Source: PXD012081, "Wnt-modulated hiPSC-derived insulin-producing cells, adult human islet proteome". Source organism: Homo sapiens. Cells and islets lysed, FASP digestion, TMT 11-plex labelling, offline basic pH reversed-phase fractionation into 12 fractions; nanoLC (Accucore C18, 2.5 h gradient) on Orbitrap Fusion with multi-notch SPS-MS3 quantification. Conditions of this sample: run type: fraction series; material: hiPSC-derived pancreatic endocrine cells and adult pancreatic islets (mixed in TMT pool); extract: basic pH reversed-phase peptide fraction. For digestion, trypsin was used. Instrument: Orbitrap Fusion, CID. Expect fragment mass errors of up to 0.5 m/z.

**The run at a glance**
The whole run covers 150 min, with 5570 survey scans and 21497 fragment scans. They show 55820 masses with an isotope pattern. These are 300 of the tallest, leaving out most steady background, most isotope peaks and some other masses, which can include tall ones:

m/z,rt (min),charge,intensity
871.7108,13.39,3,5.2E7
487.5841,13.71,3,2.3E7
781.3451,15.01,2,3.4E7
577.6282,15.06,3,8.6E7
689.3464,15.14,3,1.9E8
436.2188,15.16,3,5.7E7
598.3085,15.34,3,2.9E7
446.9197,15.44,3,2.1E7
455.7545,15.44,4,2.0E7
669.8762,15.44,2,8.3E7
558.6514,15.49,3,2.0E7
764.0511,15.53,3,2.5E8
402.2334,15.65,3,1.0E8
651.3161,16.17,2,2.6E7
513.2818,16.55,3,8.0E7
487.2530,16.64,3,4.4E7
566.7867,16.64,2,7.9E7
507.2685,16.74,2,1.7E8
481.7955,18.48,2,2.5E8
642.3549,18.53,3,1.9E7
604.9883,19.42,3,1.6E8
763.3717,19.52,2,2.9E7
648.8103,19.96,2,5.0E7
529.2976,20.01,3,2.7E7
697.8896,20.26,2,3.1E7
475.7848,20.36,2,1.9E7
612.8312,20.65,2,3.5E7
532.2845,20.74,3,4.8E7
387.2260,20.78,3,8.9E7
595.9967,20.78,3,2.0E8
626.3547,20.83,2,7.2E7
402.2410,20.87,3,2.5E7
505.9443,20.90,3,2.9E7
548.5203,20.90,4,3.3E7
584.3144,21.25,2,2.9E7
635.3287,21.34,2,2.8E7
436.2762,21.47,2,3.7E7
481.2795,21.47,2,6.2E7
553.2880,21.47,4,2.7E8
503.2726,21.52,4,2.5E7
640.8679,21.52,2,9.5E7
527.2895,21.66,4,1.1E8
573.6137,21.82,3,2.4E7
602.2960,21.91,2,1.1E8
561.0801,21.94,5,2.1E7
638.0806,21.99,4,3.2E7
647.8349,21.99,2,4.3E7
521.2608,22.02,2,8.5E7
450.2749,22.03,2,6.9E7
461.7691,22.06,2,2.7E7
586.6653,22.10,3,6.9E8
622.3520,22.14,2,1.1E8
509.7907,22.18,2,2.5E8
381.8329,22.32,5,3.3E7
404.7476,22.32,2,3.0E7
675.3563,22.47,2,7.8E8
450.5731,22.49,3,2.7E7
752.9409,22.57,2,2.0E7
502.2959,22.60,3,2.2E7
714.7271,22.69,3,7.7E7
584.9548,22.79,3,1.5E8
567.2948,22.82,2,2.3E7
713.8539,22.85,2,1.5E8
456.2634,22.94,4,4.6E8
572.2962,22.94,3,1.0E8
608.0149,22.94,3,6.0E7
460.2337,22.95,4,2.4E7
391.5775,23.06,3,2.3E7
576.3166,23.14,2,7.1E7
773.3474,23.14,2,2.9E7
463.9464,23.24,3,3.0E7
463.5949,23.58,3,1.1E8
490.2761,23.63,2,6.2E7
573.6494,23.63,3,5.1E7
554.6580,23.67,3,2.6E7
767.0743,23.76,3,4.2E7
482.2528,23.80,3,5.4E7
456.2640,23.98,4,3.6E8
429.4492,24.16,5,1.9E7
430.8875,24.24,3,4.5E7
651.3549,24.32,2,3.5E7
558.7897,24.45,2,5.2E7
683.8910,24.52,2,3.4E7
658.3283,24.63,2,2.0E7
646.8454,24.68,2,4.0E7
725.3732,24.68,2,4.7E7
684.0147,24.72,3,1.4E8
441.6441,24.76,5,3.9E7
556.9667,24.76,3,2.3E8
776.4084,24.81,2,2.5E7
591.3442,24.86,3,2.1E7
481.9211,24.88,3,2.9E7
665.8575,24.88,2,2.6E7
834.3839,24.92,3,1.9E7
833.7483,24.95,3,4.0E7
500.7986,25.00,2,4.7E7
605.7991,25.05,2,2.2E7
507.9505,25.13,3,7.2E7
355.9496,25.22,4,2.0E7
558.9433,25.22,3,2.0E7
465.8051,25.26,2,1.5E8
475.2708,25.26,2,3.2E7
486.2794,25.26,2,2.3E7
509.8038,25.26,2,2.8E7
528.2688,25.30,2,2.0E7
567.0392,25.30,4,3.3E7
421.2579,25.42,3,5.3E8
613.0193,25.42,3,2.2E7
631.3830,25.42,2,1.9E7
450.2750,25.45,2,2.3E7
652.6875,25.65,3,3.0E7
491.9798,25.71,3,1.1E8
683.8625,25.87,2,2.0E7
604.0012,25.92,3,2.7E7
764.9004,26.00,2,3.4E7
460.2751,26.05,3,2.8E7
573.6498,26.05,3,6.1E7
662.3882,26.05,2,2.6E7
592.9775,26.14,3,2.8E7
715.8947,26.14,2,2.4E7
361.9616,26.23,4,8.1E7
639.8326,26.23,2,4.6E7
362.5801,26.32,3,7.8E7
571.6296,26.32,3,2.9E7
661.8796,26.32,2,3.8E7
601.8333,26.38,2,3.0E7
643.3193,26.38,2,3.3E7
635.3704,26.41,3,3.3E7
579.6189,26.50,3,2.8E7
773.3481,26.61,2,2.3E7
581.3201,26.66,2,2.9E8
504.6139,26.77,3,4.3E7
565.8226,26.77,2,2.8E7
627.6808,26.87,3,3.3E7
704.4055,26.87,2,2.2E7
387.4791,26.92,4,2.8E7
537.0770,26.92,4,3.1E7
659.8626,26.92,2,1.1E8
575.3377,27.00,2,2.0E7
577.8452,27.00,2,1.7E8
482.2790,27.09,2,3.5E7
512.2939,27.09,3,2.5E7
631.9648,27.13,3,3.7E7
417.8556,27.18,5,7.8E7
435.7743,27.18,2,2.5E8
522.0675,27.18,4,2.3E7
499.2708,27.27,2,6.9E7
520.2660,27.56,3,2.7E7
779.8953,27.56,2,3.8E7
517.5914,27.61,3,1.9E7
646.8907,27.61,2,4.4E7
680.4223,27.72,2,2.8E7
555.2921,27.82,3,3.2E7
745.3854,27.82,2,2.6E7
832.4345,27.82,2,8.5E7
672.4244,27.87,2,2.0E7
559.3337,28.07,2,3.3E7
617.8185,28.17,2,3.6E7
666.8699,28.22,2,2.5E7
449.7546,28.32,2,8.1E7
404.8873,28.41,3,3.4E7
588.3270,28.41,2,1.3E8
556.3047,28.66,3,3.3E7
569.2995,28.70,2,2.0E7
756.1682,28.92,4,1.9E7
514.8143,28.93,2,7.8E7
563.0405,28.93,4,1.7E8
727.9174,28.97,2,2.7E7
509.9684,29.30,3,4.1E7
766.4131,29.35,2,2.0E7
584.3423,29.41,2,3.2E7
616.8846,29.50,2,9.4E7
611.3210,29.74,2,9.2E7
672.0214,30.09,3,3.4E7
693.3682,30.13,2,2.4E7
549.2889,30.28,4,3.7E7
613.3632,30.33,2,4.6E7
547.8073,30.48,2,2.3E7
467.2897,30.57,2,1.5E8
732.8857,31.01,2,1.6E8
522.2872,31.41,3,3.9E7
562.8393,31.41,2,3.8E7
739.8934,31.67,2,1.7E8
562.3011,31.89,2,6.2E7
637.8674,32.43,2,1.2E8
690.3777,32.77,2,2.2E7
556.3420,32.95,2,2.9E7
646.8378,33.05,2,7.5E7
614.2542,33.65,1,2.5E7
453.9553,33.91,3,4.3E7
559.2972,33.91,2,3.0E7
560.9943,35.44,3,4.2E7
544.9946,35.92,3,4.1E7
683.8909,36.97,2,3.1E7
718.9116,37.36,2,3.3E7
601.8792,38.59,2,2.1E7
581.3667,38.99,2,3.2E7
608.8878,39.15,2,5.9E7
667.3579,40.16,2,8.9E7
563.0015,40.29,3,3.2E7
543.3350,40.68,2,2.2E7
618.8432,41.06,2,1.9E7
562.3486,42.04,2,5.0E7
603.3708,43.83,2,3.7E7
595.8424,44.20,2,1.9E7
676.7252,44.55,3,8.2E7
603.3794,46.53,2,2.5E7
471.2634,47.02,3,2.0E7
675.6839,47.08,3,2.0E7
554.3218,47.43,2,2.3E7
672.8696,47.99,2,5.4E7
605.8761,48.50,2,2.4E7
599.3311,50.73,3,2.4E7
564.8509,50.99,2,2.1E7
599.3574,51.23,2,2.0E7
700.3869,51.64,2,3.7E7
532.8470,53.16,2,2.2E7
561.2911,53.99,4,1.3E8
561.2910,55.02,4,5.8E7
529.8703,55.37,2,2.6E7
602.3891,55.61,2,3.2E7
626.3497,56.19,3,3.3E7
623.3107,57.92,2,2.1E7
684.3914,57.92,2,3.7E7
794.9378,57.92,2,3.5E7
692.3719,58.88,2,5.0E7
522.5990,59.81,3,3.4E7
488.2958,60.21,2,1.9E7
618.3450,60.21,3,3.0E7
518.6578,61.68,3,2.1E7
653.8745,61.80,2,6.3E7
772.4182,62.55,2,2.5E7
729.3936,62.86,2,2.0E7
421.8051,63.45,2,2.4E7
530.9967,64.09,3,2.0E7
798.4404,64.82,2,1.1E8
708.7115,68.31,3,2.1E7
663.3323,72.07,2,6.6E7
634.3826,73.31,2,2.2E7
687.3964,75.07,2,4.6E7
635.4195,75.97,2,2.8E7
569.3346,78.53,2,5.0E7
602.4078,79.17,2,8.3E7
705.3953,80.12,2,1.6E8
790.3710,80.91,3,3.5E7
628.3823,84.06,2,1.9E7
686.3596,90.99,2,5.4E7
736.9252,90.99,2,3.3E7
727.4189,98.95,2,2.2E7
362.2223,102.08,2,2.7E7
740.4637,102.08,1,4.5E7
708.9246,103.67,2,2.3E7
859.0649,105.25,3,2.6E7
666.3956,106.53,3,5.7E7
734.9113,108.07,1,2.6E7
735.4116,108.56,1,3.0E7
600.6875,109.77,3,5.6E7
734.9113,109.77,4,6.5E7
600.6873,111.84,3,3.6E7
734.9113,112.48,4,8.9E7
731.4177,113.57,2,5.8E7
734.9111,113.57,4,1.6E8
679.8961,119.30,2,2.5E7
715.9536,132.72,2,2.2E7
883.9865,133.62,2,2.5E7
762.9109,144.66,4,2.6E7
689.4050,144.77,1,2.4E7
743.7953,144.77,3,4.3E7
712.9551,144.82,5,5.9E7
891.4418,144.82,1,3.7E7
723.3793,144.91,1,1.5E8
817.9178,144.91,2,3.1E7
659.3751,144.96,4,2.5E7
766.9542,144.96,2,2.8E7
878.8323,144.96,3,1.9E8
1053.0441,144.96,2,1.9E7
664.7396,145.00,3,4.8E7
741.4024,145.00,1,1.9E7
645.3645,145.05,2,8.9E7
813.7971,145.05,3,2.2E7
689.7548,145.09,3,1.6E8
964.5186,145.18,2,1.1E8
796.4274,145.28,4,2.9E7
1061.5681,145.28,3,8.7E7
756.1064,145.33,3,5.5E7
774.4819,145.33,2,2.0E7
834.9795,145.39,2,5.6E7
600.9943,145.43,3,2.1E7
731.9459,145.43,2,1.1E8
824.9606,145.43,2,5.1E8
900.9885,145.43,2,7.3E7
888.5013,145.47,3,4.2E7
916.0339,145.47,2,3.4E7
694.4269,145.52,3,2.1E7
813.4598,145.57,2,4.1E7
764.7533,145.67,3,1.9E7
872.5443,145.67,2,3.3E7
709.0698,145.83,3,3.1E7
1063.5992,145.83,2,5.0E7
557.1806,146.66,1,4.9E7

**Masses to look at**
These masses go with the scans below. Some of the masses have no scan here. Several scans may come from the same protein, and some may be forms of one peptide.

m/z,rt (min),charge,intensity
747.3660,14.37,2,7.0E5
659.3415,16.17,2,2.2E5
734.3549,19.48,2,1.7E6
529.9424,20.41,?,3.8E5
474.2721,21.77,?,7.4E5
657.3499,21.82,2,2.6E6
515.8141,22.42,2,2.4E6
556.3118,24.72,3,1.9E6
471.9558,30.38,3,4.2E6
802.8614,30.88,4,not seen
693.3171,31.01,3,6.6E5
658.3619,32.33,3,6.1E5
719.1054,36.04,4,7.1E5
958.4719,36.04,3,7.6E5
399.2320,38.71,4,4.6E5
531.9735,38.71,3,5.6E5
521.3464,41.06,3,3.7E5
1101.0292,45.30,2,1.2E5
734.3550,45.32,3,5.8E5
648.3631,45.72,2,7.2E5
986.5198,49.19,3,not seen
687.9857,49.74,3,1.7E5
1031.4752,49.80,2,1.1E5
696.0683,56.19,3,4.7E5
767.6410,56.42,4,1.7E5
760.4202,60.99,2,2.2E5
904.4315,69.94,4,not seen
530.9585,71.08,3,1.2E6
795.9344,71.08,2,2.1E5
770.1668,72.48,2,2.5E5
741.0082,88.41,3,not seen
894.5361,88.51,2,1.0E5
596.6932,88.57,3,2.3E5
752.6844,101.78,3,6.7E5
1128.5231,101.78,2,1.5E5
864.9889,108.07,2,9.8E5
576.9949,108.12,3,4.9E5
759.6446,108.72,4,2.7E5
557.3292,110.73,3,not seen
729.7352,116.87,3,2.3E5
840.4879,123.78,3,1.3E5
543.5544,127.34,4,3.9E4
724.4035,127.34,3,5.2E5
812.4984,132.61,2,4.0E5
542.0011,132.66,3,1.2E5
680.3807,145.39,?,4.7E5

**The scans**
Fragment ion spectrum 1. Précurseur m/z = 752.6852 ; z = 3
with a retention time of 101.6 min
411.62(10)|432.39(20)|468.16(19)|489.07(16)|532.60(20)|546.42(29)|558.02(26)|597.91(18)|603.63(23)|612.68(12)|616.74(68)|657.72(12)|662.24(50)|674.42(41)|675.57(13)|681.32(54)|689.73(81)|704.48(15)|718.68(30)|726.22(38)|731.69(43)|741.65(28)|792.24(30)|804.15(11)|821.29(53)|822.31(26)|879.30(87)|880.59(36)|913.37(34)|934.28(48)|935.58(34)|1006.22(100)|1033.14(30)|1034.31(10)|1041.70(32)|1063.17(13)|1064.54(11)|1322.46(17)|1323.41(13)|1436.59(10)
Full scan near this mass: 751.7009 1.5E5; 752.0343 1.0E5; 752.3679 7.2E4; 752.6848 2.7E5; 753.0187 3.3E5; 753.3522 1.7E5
Fragment assignments: 432.39 y3; 532.60 b8++; 546.42 y4; 612.68 b9++; 662.24 b10++; 674.42 y5; 675.57 y5 iso1; 689.73 y11++; 718.68 b11++; 792.24 b12++; 804.15 y6-NH3; 821.29 y6; 822.31 y6 iso1; 879.30 b6; 913.37 b14++; 934.28 y7; 1006.22 b15++; 1041.70 b16++; 1063.17 b8; 1322.46 b10; 1323.41 b10 iso1
Matches:
  (+229.16)-FNESGDPSC(+57.02)VIM(+15.99)QNWAR - 99%
Protein: Spliceosome associated factor 3, U4/U6 recycling protein (SART3, Q15020)

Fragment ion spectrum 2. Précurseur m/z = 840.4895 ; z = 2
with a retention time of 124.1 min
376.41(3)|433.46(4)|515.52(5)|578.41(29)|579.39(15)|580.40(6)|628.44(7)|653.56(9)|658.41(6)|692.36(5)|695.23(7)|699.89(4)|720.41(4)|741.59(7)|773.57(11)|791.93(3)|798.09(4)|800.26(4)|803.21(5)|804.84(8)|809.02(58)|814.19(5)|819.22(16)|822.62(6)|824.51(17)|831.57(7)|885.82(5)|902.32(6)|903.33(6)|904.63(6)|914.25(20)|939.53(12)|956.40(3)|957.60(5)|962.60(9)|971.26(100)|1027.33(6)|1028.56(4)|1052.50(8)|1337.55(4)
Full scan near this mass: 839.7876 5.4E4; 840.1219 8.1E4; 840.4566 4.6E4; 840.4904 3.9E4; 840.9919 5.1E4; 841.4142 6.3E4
Fragment assignments: 376.41 y1; 515.52 b3; 628.44 b4; 653.56 y3; 741.59 b5; 831.57 precursor-H2O++; 939.53 y6; 1052.50 y7
Matches:
  (+229.16)-LTALLGNDNYK(+229.16) - 90%
Protein: Kinesin-associated protein 3 (KIFAP3, Q92845)

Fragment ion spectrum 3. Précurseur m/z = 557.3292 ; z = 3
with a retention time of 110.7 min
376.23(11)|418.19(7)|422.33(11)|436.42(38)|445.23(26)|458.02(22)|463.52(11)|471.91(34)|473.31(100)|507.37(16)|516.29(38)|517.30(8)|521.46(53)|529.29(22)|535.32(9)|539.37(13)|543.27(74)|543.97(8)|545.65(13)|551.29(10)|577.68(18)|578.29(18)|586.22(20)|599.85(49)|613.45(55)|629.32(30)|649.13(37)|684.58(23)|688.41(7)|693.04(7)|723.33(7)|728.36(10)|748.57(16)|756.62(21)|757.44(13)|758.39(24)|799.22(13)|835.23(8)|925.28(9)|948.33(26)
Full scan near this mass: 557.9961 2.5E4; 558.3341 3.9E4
Fragment assignments: 436.42 b5++; 445.23 y4; 471.91 b6++; 516.29 y5; 517.30 y5 iso1; 521.46 b7++; 539.37 b3-NH3; 586.22 y11++; 613.45 b9++; 629.32 y6; 649.13 b10++; 684.58 b11++; 728.36 y7; 748.57 b12++
Matches:
  (+229.16)-LRGWEAVLAAAQR - 99%
Protein: Reticulophagy regulator 2 (RETREG2, Q8NC44)

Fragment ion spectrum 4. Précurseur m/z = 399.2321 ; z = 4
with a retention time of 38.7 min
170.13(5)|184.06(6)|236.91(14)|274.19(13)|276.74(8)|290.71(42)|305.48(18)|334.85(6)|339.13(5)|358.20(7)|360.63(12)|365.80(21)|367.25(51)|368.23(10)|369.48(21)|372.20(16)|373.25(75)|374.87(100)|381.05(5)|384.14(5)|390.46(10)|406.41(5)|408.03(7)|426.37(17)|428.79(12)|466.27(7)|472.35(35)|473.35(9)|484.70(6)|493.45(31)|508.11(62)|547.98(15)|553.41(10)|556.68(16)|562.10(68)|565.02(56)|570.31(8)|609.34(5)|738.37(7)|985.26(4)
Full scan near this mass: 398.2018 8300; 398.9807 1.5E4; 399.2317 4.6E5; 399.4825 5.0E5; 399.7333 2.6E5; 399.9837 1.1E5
Fragment assignments: 184.06 b1++; 236.91 y4++; 274.19 y2; 290.71 b3++; 305.48 y5++; 360.63 y6-H2O++; 367.25 b1; 368.23 b1 iso1; 372.20 b4++; 373.25 y3; 374.87 b7+++; 408.03 b8+++; 426.37 y7++; 428.79 b5++; 466.27 b2; 472.35 y4; 473.35 y4 iso1; 493.45 b6++; 508.11 y8++; 562.10 b7++; 565.02 y9++; 609.34 y5; 738.37 y6
Matches:
  (+229.16)-HVNYLEHVVVR - 99%
Protein: Proprotein convertase subtilisin/kexin type 5 (PCSK5, Q92824)

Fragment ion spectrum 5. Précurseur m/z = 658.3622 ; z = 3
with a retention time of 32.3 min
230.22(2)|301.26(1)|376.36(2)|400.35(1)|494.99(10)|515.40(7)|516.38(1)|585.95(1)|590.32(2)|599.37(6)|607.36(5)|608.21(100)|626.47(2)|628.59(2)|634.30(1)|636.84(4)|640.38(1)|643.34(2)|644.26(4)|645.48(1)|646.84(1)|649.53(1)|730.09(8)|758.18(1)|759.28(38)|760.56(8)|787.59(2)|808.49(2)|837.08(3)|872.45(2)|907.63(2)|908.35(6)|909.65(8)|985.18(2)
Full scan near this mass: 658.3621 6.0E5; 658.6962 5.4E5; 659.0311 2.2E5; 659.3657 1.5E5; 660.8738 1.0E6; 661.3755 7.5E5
Fragment assignments: 494.99 y6++; 608.21 y8++; 644.26 b4; 730.09 y10++; 759.28 b5; 787.59 y11++; 837.08 y12++; 985.18 b7
Matches:
  (+229.16)-AVDEDPENQTLRK(+229.16) - 99%
Protein: Kinesin-associated protein 3 (KIFAP3, Q92845)

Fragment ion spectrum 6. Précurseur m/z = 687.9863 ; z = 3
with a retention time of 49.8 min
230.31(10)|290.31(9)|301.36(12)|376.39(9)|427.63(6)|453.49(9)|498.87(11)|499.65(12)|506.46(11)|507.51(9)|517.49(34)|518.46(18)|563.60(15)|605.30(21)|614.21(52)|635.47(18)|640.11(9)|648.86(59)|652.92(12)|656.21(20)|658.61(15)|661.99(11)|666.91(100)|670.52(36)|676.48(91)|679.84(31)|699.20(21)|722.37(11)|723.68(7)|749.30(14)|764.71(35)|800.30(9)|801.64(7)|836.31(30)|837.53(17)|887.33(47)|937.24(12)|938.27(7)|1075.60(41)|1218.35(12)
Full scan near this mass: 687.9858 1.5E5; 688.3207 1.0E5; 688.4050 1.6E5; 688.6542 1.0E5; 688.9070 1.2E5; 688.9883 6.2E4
Fragment assignments: 290.31 y2; 498.87 b6++; 506.46 b2; 517.49 y4; 563.60 b7++; 614.21 y10++ or b8++; 670.52 y11++; 722.37 b4; 749.30 y6; 836.31 y7 or b5; 887.33 b13++; 937.24 y8; 938.27 y8 iso1
Matches:
  (+229.16)-YISENC(+57.02)ETSTMNIDR - 99%
Protein: Histone-lysine N-methyltransferase EHMT2 (EHMT2, Q96KQ7)

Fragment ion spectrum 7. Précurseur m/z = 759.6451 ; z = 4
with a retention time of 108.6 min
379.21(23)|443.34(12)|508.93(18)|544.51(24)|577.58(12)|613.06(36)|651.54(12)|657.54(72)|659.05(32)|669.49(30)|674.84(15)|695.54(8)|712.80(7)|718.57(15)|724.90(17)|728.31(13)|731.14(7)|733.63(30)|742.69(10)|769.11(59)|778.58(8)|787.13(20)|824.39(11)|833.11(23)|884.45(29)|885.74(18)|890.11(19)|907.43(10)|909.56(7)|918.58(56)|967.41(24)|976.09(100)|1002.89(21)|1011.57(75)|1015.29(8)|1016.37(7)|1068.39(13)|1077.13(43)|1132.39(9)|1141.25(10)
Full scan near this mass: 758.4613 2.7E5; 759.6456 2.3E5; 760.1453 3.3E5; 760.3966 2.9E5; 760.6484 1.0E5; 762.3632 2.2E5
Fragment assignments: 544.51 b3; 657.54 b4; 674.84 y17+++; 884.45 b6; 907.43 b15++
Matches:
  (+229.16)-ENALVQMADGNQAQLAMSHLNGHK(+229.16) - 60%
Protein: Polypyrimidine tract-binding protein 1 (PTBP1, P26599), if the peptide is right

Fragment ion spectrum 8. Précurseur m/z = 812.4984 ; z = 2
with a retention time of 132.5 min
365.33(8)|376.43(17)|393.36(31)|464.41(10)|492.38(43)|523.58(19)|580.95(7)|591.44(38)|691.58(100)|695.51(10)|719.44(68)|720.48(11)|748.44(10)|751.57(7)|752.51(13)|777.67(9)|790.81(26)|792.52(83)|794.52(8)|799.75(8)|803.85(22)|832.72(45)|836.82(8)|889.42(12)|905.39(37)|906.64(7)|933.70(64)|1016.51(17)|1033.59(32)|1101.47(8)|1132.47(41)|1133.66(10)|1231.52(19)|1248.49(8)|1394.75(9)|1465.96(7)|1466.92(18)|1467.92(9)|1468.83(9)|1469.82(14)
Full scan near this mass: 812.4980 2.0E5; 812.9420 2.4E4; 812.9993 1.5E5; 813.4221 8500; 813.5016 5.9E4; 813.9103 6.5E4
Fragment assignments: 365.33 a1; 376.43 y1; 393.36 b1; 464.41 a2; 492.38 b2; 523.58 y2; 591.44 b3; 691.58 y4; 719.44 b4; 720.48 b4 iso1; 792.52 y5; 803.85 precursor-H2O++; 832.72 b5; 905.39 y6; 933.70 b6; 1033.59 y7; 1101.47 b8; 1132.47 y8; 1133.66 y8 iso1; 1248.49 b9
Matches:
  (+229.16)-YVVQITPAFK(+229.16) - 99%
Protein: Protein mab-21-like 2 (MAB21L2, Q9Y586) (or a close relative)

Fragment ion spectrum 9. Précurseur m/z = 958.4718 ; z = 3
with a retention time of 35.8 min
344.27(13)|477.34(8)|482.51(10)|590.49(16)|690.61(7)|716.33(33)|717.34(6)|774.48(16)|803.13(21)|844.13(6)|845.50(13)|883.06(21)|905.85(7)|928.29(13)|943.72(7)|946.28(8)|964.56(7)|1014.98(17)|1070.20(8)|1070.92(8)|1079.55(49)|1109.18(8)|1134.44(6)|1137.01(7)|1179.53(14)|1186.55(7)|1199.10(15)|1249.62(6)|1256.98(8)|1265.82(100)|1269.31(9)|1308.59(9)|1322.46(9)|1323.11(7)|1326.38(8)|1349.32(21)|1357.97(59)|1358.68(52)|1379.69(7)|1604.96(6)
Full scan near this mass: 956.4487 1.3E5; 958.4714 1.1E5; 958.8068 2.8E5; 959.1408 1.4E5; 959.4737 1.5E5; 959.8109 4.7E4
Fragment assignments: 344.27 b1; 477.34 y2; 482.51 y4++; 590.49 y6++; 690.61 y8++; 716.33 b4; 717.34 b4 iso1; 774.48 y10++ or b12-H2O++; 803.13 y11++; 844.13 y18+++; 883.06 y12++; 928.29 b6-H2O; 946.28 b6; 964.56 y13++; 1014.98 y14++; 1070.92 y15-NH3++ or y15-H2O++; 1079.55 y15++; 1109.18 b7; 1134.44 b16++; 1137.01 y16++; 1179.53 y6; 1199.10 b17++; 1249.62 b18++; 1265.82 y18++; 1269.31 b8; 1308.59 y7; 1326.38 b9; 1379.69 y8; 1604.96 y11
Matches:
  (+229.16)-NPC(+57.02)DETYC(+57.02)GPAAESEK(+229.16)ETK(+229.16) - 99%
Protein: Carboxypeptidase B (CPB1, P15086)

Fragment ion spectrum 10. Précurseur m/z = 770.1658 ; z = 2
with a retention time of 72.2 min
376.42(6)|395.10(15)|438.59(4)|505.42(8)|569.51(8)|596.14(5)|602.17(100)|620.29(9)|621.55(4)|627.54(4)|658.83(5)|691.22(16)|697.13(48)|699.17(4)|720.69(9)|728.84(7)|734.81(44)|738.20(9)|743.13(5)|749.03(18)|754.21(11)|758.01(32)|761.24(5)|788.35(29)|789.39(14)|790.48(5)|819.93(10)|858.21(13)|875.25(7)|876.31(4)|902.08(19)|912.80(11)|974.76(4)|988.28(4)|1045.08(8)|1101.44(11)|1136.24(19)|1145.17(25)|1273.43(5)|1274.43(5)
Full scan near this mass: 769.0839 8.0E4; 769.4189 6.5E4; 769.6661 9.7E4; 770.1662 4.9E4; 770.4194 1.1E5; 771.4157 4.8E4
Fragment assignments: no ion series assigned
Matches: not identified

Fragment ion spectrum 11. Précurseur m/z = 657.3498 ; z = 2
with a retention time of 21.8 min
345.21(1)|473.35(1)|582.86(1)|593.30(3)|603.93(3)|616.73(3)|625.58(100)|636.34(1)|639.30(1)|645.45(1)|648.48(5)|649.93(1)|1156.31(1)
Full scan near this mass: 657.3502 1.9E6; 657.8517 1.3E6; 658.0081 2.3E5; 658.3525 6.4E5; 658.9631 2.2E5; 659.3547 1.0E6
Fragment assignments: 345.21 b1; 648.48 precursor-H2O++
Matches:
  (+229.16)-DM(+15.99)QFGNK(+229.16) - 60%
Protein: All trans-polyprenyl-diphosphate synthase PDSS2 (PDSS2, Q86YH6), if the peptide is right

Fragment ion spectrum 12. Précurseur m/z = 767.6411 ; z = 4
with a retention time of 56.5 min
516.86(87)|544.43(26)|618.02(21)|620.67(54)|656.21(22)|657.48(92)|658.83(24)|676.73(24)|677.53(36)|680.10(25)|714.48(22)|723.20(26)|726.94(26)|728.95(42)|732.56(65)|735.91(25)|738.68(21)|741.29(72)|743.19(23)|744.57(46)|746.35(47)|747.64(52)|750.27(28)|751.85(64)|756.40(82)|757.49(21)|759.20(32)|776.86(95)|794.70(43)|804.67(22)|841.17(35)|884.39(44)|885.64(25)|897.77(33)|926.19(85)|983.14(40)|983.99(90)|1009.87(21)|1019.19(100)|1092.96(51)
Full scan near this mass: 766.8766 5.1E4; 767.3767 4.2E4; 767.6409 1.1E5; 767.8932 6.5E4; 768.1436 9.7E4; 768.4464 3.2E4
Fragment assignments: 544.43 b3; 656.21 y16+++; 657.48 b4; 728.95 y18+++; 756.40 b5; 757.49 b5 iso1; 759.20 b12++; 776.86 y12++; 794.70 b13++; 804.67 y20+++; 884.39 b6; 897.77 y14++; 926.19 y15++; 983.99 y16++; 1019.19 y17++; 1092.96 y18++
Matches:
  (+229.16)-ENALVQM(+15.99)ADGNQAQLAM(+15.99)SHLNGHK(+229.16) - 99%
Protein: Polypyrimidine tract-binding protein 1 (PTBP1, P26599)

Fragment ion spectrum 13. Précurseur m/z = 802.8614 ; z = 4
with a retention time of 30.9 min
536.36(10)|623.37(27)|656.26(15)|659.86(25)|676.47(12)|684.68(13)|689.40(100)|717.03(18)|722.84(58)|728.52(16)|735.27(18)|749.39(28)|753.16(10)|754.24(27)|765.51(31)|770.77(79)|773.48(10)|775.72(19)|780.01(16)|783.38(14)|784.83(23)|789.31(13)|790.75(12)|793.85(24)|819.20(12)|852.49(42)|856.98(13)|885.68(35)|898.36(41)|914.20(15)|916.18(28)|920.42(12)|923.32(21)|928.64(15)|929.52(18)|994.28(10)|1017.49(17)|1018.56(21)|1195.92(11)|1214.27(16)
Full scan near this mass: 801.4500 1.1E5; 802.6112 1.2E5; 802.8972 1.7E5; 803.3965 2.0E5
Fragment assignments: 536.36 y2; 623.37 y3; 659.86 b7++; 722.84 b15+++; 754.24 y4; 765.51 b16+++; 783.38 b9++; 856.98 b10++; 885.68 b11++; 898.36 b4-NH3; 914.20 y5; 928.64 b12++; 1214.27 y8
Matches:
  (+229.16)-K(+229.16)C(+57.02)APNC(+57.02)ESC(+57.02)FGSHGDQC(+57.02)MSC(+57.02)K(+229.16) as its M+1 isotope - 99%
Protein: Proprotein convertase subtilisin/kexin type 5 (PCSK5, Q92824)

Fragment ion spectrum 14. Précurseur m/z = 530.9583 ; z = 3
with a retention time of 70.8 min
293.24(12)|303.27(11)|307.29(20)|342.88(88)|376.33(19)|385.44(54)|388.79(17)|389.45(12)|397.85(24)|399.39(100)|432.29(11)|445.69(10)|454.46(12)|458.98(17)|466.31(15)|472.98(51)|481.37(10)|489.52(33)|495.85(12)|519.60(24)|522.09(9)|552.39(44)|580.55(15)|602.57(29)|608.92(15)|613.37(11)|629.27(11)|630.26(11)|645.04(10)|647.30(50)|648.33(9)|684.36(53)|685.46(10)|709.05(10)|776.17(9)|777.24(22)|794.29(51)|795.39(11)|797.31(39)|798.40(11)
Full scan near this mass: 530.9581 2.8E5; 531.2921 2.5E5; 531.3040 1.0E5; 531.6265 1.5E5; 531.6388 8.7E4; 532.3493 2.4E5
Fragment assignments: 303.27 y2; 307.29 b3++; 342.88 b4++; 397.85 y6++; 399.39 b5++; 432.29 y3; 454.46 y7++; 466.31 b2; 472.98 b6++; 489.52 y8++; 580.55 b8++; 613.37 b3; 630.26 y5-NH3; 645.04 b9++; 647.30 y5; 648.33 y5 iso1; 684.36 b4; 685.46 b4 iso1; 709.05 b10++; 794.29 y6; 795.39 y6 iso1; 797.31 b5; 798.40 b5 iso1
Matches:
  (+229.16)-HVFAIFNTEQR - 99%
Protein: Dynamin-2 (DNM2, P50570)

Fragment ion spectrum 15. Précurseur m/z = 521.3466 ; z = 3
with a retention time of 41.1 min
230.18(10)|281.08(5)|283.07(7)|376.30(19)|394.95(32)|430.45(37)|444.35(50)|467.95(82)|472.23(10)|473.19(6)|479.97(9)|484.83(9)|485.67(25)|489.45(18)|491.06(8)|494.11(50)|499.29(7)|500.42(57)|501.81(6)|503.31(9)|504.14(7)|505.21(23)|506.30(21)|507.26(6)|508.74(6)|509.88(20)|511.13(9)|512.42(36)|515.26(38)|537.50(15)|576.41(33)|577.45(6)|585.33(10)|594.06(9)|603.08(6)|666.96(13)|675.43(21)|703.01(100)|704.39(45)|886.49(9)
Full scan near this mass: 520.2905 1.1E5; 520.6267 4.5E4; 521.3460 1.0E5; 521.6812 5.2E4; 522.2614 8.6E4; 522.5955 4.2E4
Fragment assignments: 376.30 y1; 394.95 b3++; 444.35 b4++; 484.83 b5-H2O++; 489.45 y2; 494.11 b5++; 537.50 b6++; 576.41 y3; 577.45 y3 iso1; 594.06 b7++; 675.43 y4
Matches:
  (+229.16)-K(+229.16)SNVVSLK(+229.16) - 98%
Protein: Nucleolar complex protein 3 homolog (NOC3L, Q8WTT2)

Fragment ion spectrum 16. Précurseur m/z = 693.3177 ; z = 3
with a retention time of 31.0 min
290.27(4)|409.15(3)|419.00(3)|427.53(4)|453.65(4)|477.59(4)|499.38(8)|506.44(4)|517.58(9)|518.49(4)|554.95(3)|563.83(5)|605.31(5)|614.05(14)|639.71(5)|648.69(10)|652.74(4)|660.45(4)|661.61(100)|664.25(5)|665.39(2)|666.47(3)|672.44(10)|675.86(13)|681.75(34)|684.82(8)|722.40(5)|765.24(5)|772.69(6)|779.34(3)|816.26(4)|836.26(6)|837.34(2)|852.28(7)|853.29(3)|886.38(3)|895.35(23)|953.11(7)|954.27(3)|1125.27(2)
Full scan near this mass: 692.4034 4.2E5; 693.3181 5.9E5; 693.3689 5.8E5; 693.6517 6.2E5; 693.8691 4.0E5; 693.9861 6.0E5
Compared with scan 6, this peptide measures about 15.99 Da heavier. Shared peaks include scan 6's b2, b4 and y2. Shifted by that mass, divided by the ion's charge: that scan's b13++ to 895.35, y6 to 765.24.
Fragment assignments: 290.27 y2; 506.44 b2; 614.05 b8++; 648.69 b9-H2O++ or b9-NH3++; 664.25 y5; 665.39 y5 iso1; 722.40 b4; 765.24 y6; 836.26 b5; 837.34 b5 iso1; 852.28 y7; 853.29 y7 iso1; 895.35 b13++; 1125.27 b7
Matches:
  (+229.16)-YISENC(+57.02)ETSTM(+15.99)NIDR - 90%
Protein: Histone-lysine N-methyltransferase EHMT2 (EHMT2, Q96KQ7)

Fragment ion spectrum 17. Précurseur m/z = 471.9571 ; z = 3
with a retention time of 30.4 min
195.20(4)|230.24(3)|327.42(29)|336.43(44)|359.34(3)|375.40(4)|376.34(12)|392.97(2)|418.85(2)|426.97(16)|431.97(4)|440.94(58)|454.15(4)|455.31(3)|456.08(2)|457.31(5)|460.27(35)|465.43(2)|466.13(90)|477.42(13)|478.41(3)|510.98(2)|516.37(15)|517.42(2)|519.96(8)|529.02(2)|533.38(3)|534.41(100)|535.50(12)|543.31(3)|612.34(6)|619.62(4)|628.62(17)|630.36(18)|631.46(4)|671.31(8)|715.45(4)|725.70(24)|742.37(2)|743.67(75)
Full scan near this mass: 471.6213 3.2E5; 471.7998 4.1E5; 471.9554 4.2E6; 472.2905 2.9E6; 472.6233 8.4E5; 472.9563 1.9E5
Fragment assignments: 327.42 y4-H2O++; 336.43 y4++; 376.34 y1; 392.97 y5++; 440.94 b6++; 460.27 b7-H2O++ or y2-NH3; 466.13 precursor-H2O+++; 477.42 y2; 478.41 y2 iso1; 516.37 y3-H2O; 519.96 b8++; 534.41 y3; 535.50 y3 iso1; 543.31 b3; 630.36 b4; 631.46 b4 iso1; 671.31 y4; 743.67 b5
Matches:
  (+229.16)-ELASLHGTK(+229.16) - 90%
Protein: Carboxypeptidase B (CPB1, P15086)

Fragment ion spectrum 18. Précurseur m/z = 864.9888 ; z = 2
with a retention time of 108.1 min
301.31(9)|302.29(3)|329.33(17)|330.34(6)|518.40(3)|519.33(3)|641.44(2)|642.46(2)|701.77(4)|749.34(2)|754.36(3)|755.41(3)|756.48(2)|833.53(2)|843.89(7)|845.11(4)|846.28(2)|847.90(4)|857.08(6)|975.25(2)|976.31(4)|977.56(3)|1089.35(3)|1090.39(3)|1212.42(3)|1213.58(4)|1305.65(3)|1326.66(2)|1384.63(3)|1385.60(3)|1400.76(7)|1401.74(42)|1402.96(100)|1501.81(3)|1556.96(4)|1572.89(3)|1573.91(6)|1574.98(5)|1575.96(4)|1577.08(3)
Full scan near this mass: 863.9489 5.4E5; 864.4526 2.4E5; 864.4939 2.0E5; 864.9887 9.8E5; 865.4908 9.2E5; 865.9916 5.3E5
Fragment assignments: 301.31 a1; 329.33 b1; 518.40 y4; 641.44 b4; 754.36 b5; 1400.76 y12
Matches:
  (+229.16)-VPSQLLNTELTER - 90%
Protein: Peroxidasin homolog (PXDN, Q92626)

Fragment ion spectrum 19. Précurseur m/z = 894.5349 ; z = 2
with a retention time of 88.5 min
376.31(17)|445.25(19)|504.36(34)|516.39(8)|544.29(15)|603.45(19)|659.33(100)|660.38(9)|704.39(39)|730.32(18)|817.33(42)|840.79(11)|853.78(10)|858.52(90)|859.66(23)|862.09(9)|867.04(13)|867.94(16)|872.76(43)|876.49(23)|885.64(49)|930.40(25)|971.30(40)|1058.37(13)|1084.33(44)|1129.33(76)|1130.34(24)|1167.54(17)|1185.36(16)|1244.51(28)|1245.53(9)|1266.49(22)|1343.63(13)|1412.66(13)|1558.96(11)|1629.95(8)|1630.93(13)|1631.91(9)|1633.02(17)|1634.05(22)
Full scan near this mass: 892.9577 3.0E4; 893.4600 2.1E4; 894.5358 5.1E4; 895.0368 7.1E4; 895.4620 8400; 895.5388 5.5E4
Fragment assignments: 376.31 y1; 445.25 b2; 504.36 y2; 516.39 a3; 544.29 b3; 603.45 y3; 659.33 b4; 660.38 b4 iso1; 704.39 y4; 730.32 b5; 817.33 y5; 858.52 b6; 859.66 b6 iso1; 885.64 precursor-H2O++; 930.40 y6; 971.30 b7; 1058.37 y7; 1084.33 b8; 1129.33 y8; 1130.34 y8 iso1; 1167.54 b9-H2O; 1185.36 b9; 1244.51 y9; 1245.53 y9 iso1; 1343.63 y10; 1412.66 b11
Matches:
  (+229.16)-SQVDAQLLTVQK(+229.16) - 99%
Protein: E3 ubiquitin-protein ligase BRE1B (RNF40, O75150)

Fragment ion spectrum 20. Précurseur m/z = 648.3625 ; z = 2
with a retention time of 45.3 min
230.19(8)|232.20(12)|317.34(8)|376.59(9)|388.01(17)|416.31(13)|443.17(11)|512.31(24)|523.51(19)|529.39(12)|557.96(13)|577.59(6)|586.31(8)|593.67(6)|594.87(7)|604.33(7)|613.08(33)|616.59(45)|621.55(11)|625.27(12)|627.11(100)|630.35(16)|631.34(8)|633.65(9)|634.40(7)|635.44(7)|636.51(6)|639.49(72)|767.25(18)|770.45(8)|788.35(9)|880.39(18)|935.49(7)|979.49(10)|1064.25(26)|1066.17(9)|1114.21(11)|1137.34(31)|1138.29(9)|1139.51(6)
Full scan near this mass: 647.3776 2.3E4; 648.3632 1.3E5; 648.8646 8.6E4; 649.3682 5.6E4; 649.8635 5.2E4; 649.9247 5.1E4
Fragment assignments: 232.20 y2; 317.34 b1; 416.31 b2; 529.39 b3; 586.31 b4; 639.49 precursor-H2O++; 767.25 y7; 770.45 b6-H2O; 788.35 b6; 880.39 y8; 935.49 b7; 979.49 y9
Matches:
  (+229.16)-SVIGTTFEGR - 99%
Protein: Carboxypeptidase B (CPB1, P15086)

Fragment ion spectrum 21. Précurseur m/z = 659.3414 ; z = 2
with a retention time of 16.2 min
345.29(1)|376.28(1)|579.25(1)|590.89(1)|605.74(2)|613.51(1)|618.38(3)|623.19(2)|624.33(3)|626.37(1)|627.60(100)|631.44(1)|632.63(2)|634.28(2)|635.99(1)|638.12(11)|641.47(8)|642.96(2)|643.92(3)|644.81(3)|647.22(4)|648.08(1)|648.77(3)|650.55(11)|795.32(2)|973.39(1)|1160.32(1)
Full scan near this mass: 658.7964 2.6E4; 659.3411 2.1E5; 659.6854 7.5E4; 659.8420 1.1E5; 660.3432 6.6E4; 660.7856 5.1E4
Fragment assignments: 376.28 y1; 579.25 b3; 650.55 precursor-H2O++; 795.32 b5
Matches:
  (+229.16)-DAYSEM(+15.99)K(+229.16) - 90%
Protein: Novel acetylcholine receptor chaperone (TMEM35A, Q53FP2)

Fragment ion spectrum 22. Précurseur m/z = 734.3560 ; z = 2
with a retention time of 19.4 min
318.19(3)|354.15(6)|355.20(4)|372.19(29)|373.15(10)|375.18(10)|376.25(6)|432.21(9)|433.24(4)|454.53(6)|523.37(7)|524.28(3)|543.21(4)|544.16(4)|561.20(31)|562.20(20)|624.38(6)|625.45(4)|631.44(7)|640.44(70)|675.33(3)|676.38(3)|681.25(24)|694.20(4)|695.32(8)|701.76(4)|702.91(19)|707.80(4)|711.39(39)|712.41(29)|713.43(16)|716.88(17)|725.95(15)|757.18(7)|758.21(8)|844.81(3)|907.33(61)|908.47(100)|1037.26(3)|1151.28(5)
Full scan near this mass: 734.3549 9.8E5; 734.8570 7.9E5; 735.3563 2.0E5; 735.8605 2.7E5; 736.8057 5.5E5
Fragment assignments: 318.19 b2; 375.18 b3; 376.25 y1; 432.21 b4; 523.37 y2; 524.28 y2 iso1; 543.21 b5-H2O; 544.16 b5-NH3; 561.20 b5; 624.38 y3; 711.39 y4; 757.18 b7; 907.33 y6
Matches:
  (+42.01)-M(+15.99)QGGEPVSTM(+15.99)K(+229.16) - 99%
Protein: Oxysterol-binding protein-related protein 11 (OSBPL11, Q9BXB4)

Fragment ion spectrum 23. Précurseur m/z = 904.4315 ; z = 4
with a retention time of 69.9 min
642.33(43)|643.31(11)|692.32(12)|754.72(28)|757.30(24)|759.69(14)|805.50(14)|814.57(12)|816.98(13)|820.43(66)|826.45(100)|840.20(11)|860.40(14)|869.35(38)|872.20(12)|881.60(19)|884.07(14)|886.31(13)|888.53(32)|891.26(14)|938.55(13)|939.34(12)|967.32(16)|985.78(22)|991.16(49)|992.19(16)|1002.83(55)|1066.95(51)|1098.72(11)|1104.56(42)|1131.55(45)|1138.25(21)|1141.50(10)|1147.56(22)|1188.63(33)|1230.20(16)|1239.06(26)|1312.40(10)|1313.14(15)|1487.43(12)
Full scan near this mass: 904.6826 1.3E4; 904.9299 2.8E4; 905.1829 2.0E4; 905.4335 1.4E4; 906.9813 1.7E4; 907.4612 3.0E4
Fragment assignments: 642.33 y5; 643.31 y5 iso1; 757.30 y6; 759.69 b9++; 816.98 b10++; 881.60 b11++; 886.31 y7-H2O; 967.32 b13++; 991.16 y8; 992.19 y8 iso1; 1002.83 b14++; 1066.95 b15++; 1131.55 b16++; 1138.25 y9; 1188.63 b17++; 1230.20 b18-H2O++; 1239.06 b18++; 1312.40 b19++; 1487.43 b22++
Matches:
  (+229.16)-VYPEK(+229.16)DQAENEDGAQENTFSM(+15.99)DPQLER - 99%
Protein: Dynamin-2 (DNM2, P50570)

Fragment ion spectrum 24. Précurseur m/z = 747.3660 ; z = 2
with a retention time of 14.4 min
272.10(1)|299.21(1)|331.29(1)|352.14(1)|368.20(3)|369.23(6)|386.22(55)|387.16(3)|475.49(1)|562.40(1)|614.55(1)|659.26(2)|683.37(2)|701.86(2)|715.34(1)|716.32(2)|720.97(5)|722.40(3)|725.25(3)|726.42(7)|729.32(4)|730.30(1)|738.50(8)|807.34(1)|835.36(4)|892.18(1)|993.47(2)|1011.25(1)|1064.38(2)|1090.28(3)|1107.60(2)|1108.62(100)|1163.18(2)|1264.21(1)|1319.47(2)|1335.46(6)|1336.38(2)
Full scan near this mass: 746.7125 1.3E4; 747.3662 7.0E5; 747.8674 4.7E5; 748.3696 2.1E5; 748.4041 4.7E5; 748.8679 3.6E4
Fragment assignments: 368.20 y3-H2O; 369.23 y3-NH3; 386.22 y3; 387.16 y3 iso1; 722.40 b5; 738.50 precursor-H2O++; 835.36 b6; 993.47 b8; 1090.28 b9-H2O; 1108.62 b9
Matches:
  (+229.16)-TGSSC(+57.02)IGTDPNR - 99%
Protein: Carboxypeptidase B (CPB1, P15086)

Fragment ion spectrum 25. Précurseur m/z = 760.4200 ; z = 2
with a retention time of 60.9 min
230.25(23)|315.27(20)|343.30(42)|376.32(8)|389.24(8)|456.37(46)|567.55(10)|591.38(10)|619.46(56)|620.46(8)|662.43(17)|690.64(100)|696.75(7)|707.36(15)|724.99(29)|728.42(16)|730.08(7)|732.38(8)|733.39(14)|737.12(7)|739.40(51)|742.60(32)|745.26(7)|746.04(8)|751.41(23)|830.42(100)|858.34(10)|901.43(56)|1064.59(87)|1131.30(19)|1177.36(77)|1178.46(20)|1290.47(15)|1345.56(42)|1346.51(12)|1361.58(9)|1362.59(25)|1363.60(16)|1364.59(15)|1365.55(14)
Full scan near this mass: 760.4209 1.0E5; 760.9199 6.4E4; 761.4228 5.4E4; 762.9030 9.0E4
Fragment assignments: 315.27 a1; 343.30 b1; 389.24 y3; 456.37 b2; 591.38 a3; 619.46 b3; 620.46 b3 iso1; 662.43 y6 or a4; 690.64 b4; 733.39 y7; 751.41 precursor-H2O++; 830.42 y8; 858.34 b6; 901.43 y9; 1064.59 y10; 1177.36 y11; 1178.46 y11 iso1; 1345.56 b11; 1346.51 b11 iso1
Matches:
  (+229.16)-ILYAPAGSEVDR - 99%
Protein: ATP-binding cassette sub-family A member 2 (ABCA2, Q9BZC7)

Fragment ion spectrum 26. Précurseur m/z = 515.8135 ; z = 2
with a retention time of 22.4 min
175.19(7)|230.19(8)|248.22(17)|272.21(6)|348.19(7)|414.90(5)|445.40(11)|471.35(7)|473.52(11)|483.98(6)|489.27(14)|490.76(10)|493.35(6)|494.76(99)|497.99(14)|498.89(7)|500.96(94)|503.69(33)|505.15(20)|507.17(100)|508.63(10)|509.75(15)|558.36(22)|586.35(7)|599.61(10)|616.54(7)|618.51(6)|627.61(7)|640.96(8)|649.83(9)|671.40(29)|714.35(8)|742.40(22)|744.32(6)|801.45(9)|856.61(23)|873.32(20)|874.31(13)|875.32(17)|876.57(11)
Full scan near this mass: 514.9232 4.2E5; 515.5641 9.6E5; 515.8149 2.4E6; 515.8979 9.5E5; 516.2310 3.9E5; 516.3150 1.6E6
Fragment assignments: 175.19 y1; 272.21 y2-NH3; 445.40 b2; 473.52 y4; 507.17 precursor-H2O++; 558.36 b3; 586.35 y5; 671.40 b4; 714.35 y6; 742.40 b5; 856.61 b6
Matches:
  (+229.16)-SQLLANR - 99%
Protein: Proprotein convertase subtilisin/kexin type 5 (PCSK5, Q92824)

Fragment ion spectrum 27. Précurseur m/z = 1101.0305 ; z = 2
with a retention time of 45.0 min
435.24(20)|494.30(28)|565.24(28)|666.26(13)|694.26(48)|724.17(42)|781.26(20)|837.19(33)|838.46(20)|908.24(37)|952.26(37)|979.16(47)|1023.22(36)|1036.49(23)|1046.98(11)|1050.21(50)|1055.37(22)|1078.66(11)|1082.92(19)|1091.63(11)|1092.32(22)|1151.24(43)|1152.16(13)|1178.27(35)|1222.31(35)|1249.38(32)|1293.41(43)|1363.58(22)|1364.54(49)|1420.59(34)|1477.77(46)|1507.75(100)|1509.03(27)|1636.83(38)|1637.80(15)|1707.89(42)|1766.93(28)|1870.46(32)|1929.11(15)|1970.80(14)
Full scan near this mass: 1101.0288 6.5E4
Fragment assignments: 435.24 y3; 494.30 b2; 565.24 b3; 666.26 a4; 694.26 b4; 724.17 y5; 781.26 b5; 837.19 y6; 838.46 b6; 908.24 y7; 952.26 b7; 979.16 y8; 1023.22 b8; 1050.21 y9; 1091.63 precursor-H2O++; 1151.24 b9; 1152.16 b9 iso1; 1178.27 y10; 1222.31 b10; 1249.38 y11; 1293.41 b11; 1363.58 y12; 1364.54 b12; 1420.59 y13; 1477.77 b13; 1507.75 y14; 1636.83 y15; 1637.80 y15 iso1; 1707.89 y16; 1766.93 b15; 1870.46 y17
Matches:
  (+229.16)-TYAESGNAQAAAIC(+57.02)EYPR - 99%
Protein: Peroxidasin homolog (PXDN, Q92626)

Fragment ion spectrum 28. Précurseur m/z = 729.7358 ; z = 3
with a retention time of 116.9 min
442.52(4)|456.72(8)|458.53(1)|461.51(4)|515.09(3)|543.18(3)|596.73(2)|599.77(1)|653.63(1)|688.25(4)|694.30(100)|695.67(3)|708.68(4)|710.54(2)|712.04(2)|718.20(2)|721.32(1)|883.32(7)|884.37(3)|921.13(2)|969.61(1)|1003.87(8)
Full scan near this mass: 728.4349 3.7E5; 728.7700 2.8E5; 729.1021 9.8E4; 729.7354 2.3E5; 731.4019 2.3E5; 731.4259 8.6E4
Fragment assignments: no ion series assigned
Matches: not identified

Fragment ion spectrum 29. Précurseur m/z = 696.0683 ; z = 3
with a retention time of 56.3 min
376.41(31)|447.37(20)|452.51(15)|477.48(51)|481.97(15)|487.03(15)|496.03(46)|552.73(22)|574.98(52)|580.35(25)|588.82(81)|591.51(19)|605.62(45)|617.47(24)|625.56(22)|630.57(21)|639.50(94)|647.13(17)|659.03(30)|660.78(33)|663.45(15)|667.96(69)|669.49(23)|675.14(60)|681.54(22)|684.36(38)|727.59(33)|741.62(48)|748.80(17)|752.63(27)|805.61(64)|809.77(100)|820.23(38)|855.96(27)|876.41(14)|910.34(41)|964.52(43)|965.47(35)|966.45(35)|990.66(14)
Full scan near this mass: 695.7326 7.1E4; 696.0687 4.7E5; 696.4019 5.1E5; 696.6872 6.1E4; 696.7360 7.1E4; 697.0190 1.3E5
Fragment assignments: 376.41 y1; 452.51 b5++; 477.48 y2; 487.03 b6-H2O++; 496.03 b6++; 588.82 b7++; 605.62 y3; 630.57 a2 or b8-H2O++; 639.50 b8++; 659.03 b9-H2O++; 667.96 b9++; 741.62 b10++; 752.63 y4; 805.61 b11++; 809.77 y5; 855.96 b12++; 990.66 b6
Matches:
  (+229.16)-K(+229.16)AGSTSWTGFQTK(+229.16) - 99%
Protein: RNA-binding protein 28 (RBM28, Q9NW13)

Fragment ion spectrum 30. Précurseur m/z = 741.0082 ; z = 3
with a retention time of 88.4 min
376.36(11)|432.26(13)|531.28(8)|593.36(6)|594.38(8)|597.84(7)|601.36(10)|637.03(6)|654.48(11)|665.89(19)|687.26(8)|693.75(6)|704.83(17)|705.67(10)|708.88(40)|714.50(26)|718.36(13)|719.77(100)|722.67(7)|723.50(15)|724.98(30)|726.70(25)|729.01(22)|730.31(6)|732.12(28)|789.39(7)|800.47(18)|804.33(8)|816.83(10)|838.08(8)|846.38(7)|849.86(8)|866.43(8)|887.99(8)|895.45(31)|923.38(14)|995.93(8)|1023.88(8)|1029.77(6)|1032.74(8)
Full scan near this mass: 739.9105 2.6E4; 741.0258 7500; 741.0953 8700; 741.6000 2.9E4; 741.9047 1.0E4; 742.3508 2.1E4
Fragment assignments: 432.26 y4; 531.28 y5; 601.36 b8++; 665.89 b9++; 708.88 b10++; 789.39 b11++; 804.33 y7; 895.45 b13++; 1023.88 b16++
Matches:
  (+229.16)-EM(+15.99)GQFYEAESC(+57.02)LVEAGR - 90%
Protein: Up-regulator of cell proliferation (URGCP, Q8TCY9)

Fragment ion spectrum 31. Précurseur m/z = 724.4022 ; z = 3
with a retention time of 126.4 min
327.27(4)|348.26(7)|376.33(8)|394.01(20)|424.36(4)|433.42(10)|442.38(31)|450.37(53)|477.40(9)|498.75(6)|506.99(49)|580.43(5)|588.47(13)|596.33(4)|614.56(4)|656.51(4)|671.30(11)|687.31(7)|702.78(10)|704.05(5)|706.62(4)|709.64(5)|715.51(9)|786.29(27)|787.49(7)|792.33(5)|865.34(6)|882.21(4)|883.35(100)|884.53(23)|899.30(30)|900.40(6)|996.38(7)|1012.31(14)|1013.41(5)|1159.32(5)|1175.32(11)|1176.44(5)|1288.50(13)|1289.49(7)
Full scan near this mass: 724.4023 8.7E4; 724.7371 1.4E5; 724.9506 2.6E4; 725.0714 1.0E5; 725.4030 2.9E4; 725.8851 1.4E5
Fragment assignments: 376.33 y1; 394.01 y5++ or b5++; 442.38 y6++; 450.37 b6++; 477.40 y2; 498.75 y7++; 506.99 b7++; 580.43 y8++; 588.47 b8++; 596.33 y3-H2O; 671.30 y4; 687.31 b4; 786.29 y5 or b5; 865.34 y6-H2O; 883.35 y6; 884.53 y6 iso1; 899.30 b6; 900.40 b6 iso1; 996.38 y7; 1012.31 b7; 1013.41 b7 iso1; 1159.32 y8; 1175.32 b8; 1176.44 b8 iso1; 1288.50 b9; 1289.49 b9 iso1
Matches:
  (+229.16)-EAPC(+57.02)VLIYIPDGHTK(+229.16) - 99%
Protein: Bifunctional glutamate/proline--tRNA ligase (EPRS1, P07814)

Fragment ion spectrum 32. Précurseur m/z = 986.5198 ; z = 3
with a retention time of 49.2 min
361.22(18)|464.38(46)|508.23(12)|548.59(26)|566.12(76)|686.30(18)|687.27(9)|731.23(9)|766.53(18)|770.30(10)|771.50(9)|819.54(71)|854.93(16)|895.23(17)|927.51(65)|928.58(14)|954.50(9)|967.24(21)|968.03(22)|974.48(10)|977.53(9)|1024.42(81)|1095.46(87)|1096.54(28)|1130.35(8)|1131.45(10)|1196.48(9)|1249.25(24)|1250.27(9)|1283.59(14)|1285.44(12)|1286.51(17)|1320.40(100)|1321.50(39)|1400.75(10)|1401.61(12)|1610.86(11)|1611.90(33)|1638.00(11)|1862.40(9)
Fragment assignments: no ion series assigned
Matches: unknown

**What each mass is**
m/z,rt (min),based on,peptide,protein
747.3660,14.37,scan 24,(+229.16)-TGSSC(+57.02)IGTDPNR,CPB1
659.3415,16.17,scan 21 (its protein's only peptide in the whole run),(+229.16)-DAYSEM(+15.99)K(+229.16),TMEM35A (rests on one peptide)
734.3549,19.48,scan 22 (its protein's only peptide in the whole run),(+42.01)-M(+15.99)QGGEPVSTM(+15.99)K(+229.16),OSBPL11 (rests on one peptide)
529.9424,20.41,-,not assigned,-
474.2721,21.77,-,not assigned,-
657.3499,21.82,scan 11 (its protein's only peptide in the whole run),(+229.16)-DM(+15.99)QFGNK(+229.16) (uncertain),"PDSS2, if the peptide is right (rests on one peptide)"
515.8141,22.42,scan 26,(+229.16)-SQLLANR,PCSK5
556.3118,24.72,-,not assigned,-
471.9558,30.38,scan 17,(+229.16)-ELASLHGTK(+229.16),CPB1
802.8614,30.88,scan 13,(+229.16)-K(+229.16)C(+57.02)APNC(+57.02)ESC(+57.02)FGSHGDQC(+57.02)MSC(+57.02)K(+229.16) as its M+1 isotope,PCSK5
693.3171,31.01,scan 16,(+229.16)-YISENC(+57.02)ETSTM(+15.99)NIDR,EHMT2
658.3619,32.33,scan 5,(+229.16)-AVDEDPENQTLRK(+229.16),KIFAP3
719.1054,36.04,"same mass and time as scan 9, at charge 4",(+229.16)-NPC(+57.02)DETYC(+57.02)GPAAESEK(+229.16)ETK(+229.16),CPB1
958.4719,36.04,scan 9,(+229.16)-NPC(+57.02)DETYC(+57.02)GPAAESEK(+229.16)ETK(+229.16),CPB1
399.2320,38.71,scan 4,(+229.16)-HVNYLEHVVVR,PCSK5
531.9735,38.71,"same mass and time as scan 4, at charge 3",(+229.16)-HVNYLEHVVVR,PCSK5
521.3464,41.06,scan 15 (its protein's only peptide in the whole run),(+229.16)-K(+229.16)SNVVSLK(+229.16),NOC3L (rests on one peptide)
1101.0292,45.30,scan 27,(+229.16)-TYAESGNAQAAAIC(+57.02)EYPR,PXDN
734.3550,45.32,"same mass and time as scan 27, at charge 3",(+229.16)-TYAESGNAQAAAIC(+57.02)EYPR,PXDN
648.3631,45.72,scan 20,(+229.16)-SVIGTTFEGR,CPB1
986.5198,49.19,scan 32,not assigned,-
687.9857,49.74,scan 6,(+229.16)-YISENC(+57.02)ETSTMNIDR,EHMT2
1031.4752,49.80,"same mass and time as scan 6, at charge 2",(+229.16)-YISENC(+57.02)ETSTMNIDR,EHMT2
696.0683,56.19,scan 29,(+229.16)-K(+229.16)AGSTSWTGFQTK(+229.16),RBM28
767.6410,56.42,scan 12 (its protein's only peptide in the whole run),(+229.16)-ENALVQM(+15.99)ADGNQAQLAM(+15.99)SHLNGHK(+229.16),PTBP1 (rests on one peptide)
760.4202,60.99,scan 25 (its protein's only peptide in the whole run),(+229.16)-ILYAPAGSEVDR,ABCA2 (rests on one peptide)
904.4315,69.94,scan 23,(+229.16)-VYPEK(+229.16)DQAENEDGAQENTFSM(+15.99)DPQLER,DNM2
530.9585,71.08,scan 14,(+229.16)-HVFAIFNTEQR,DNM2
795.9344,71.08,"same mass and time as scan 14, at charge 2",(+229.16)-HVFAIFNTEQR,DNM2
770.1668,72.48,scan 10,not assigned,-
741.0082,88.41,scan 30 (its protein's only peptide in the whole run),(+229.16)-EM(+15.99)GQFYEAESC(+57.02)LVEAGR,URGCP (rests on one peptide)
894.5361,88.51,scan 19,(+229.16)-SQVDAQLLTVQK(+229.16),RNF40
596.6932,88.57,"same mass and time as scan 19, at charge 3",(+229.16)-SQVDAQLLTVQK(+229.16),RNF40
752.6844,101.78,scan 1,(+229.16)-FNESGDPSC(+57.02)VIM(+15.99)QNWAR,SART3
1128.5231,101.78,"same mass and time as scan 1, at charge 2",(+229.16)-FNESGDPSC(+57.02)VIM(+15.99)QNWAR,SART3
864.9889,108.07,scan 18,(+229.16)-VPSQLLNTELTER,PXDN
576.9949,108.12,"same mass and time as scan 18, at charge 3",(+229.16)-VPSQLLNTELTER,PXDN
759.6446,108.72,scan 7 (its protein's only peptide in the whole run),(+229.16)-ENALVQMADGNQAQLAMSHLNGHK(+229.16) (uncertain),"PTBP1, if the peptide is right (rests on one peptide)"
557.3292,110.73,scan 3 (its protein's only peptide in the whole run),(+229.16)-LRGWEAVLAAAQR,RETREG2 (rests on one peptide)
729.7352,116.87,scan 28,not assigned,-
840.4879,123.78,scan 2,(+229.16)-LTALLGNDNYK(+229.16),KIFAP3
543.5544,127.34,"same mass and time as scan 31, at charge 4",(+229.16)-EAPC(+57.02)VLIYIPDGHTK(+229.16),EPRS1
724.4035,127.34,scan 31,(+229.16)-EAPC(+57.02)VLIYIPDGHTK(+229.16),EPRS1
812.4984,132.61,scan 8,(+229.16)-YVVQITPAFK(+229.16),MAB21L2 (or a close relative)
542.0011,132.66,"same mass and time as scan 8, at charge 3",(+229.16)-YVVQITPAFK(+229.16),MAB21L2 (or a close relative)
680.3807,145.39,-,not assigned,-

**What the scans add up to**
- Scans 2 and 5: 2 peptides of Kinesin-associated protein 3 (KIFAP3, Q92845). These scans cover residues 247-259 and 390-400 of its 792 residues.
- Scans 4, 13 and 26: 3 peptides of Proprotein convertase subtilisin/kexin type 5 (PCSK5, Q92824). These scans cover residues 501-511, 534-540 and 688-708 of its 1860 residues.
- Scans 9, 17, 20 and 24: 4 peptides of Carboxypeptidase B (CPB1, P15086). These scans cover residues 143-152, 241-252, 266-284 and 337-345 of its 417 residues.
- Scans 14 and 23: 2 peptides of Dynamin-2 (DNM2, P50570). These scans cover residues 584-594 and 625-651 of its 870 residues.
- Scans 18 and 27: 2 peptides of Peroxidasin homolog (PXDN, Q92626). These scans cover residues 209-226 and 1130-1142 of its 1479 residues.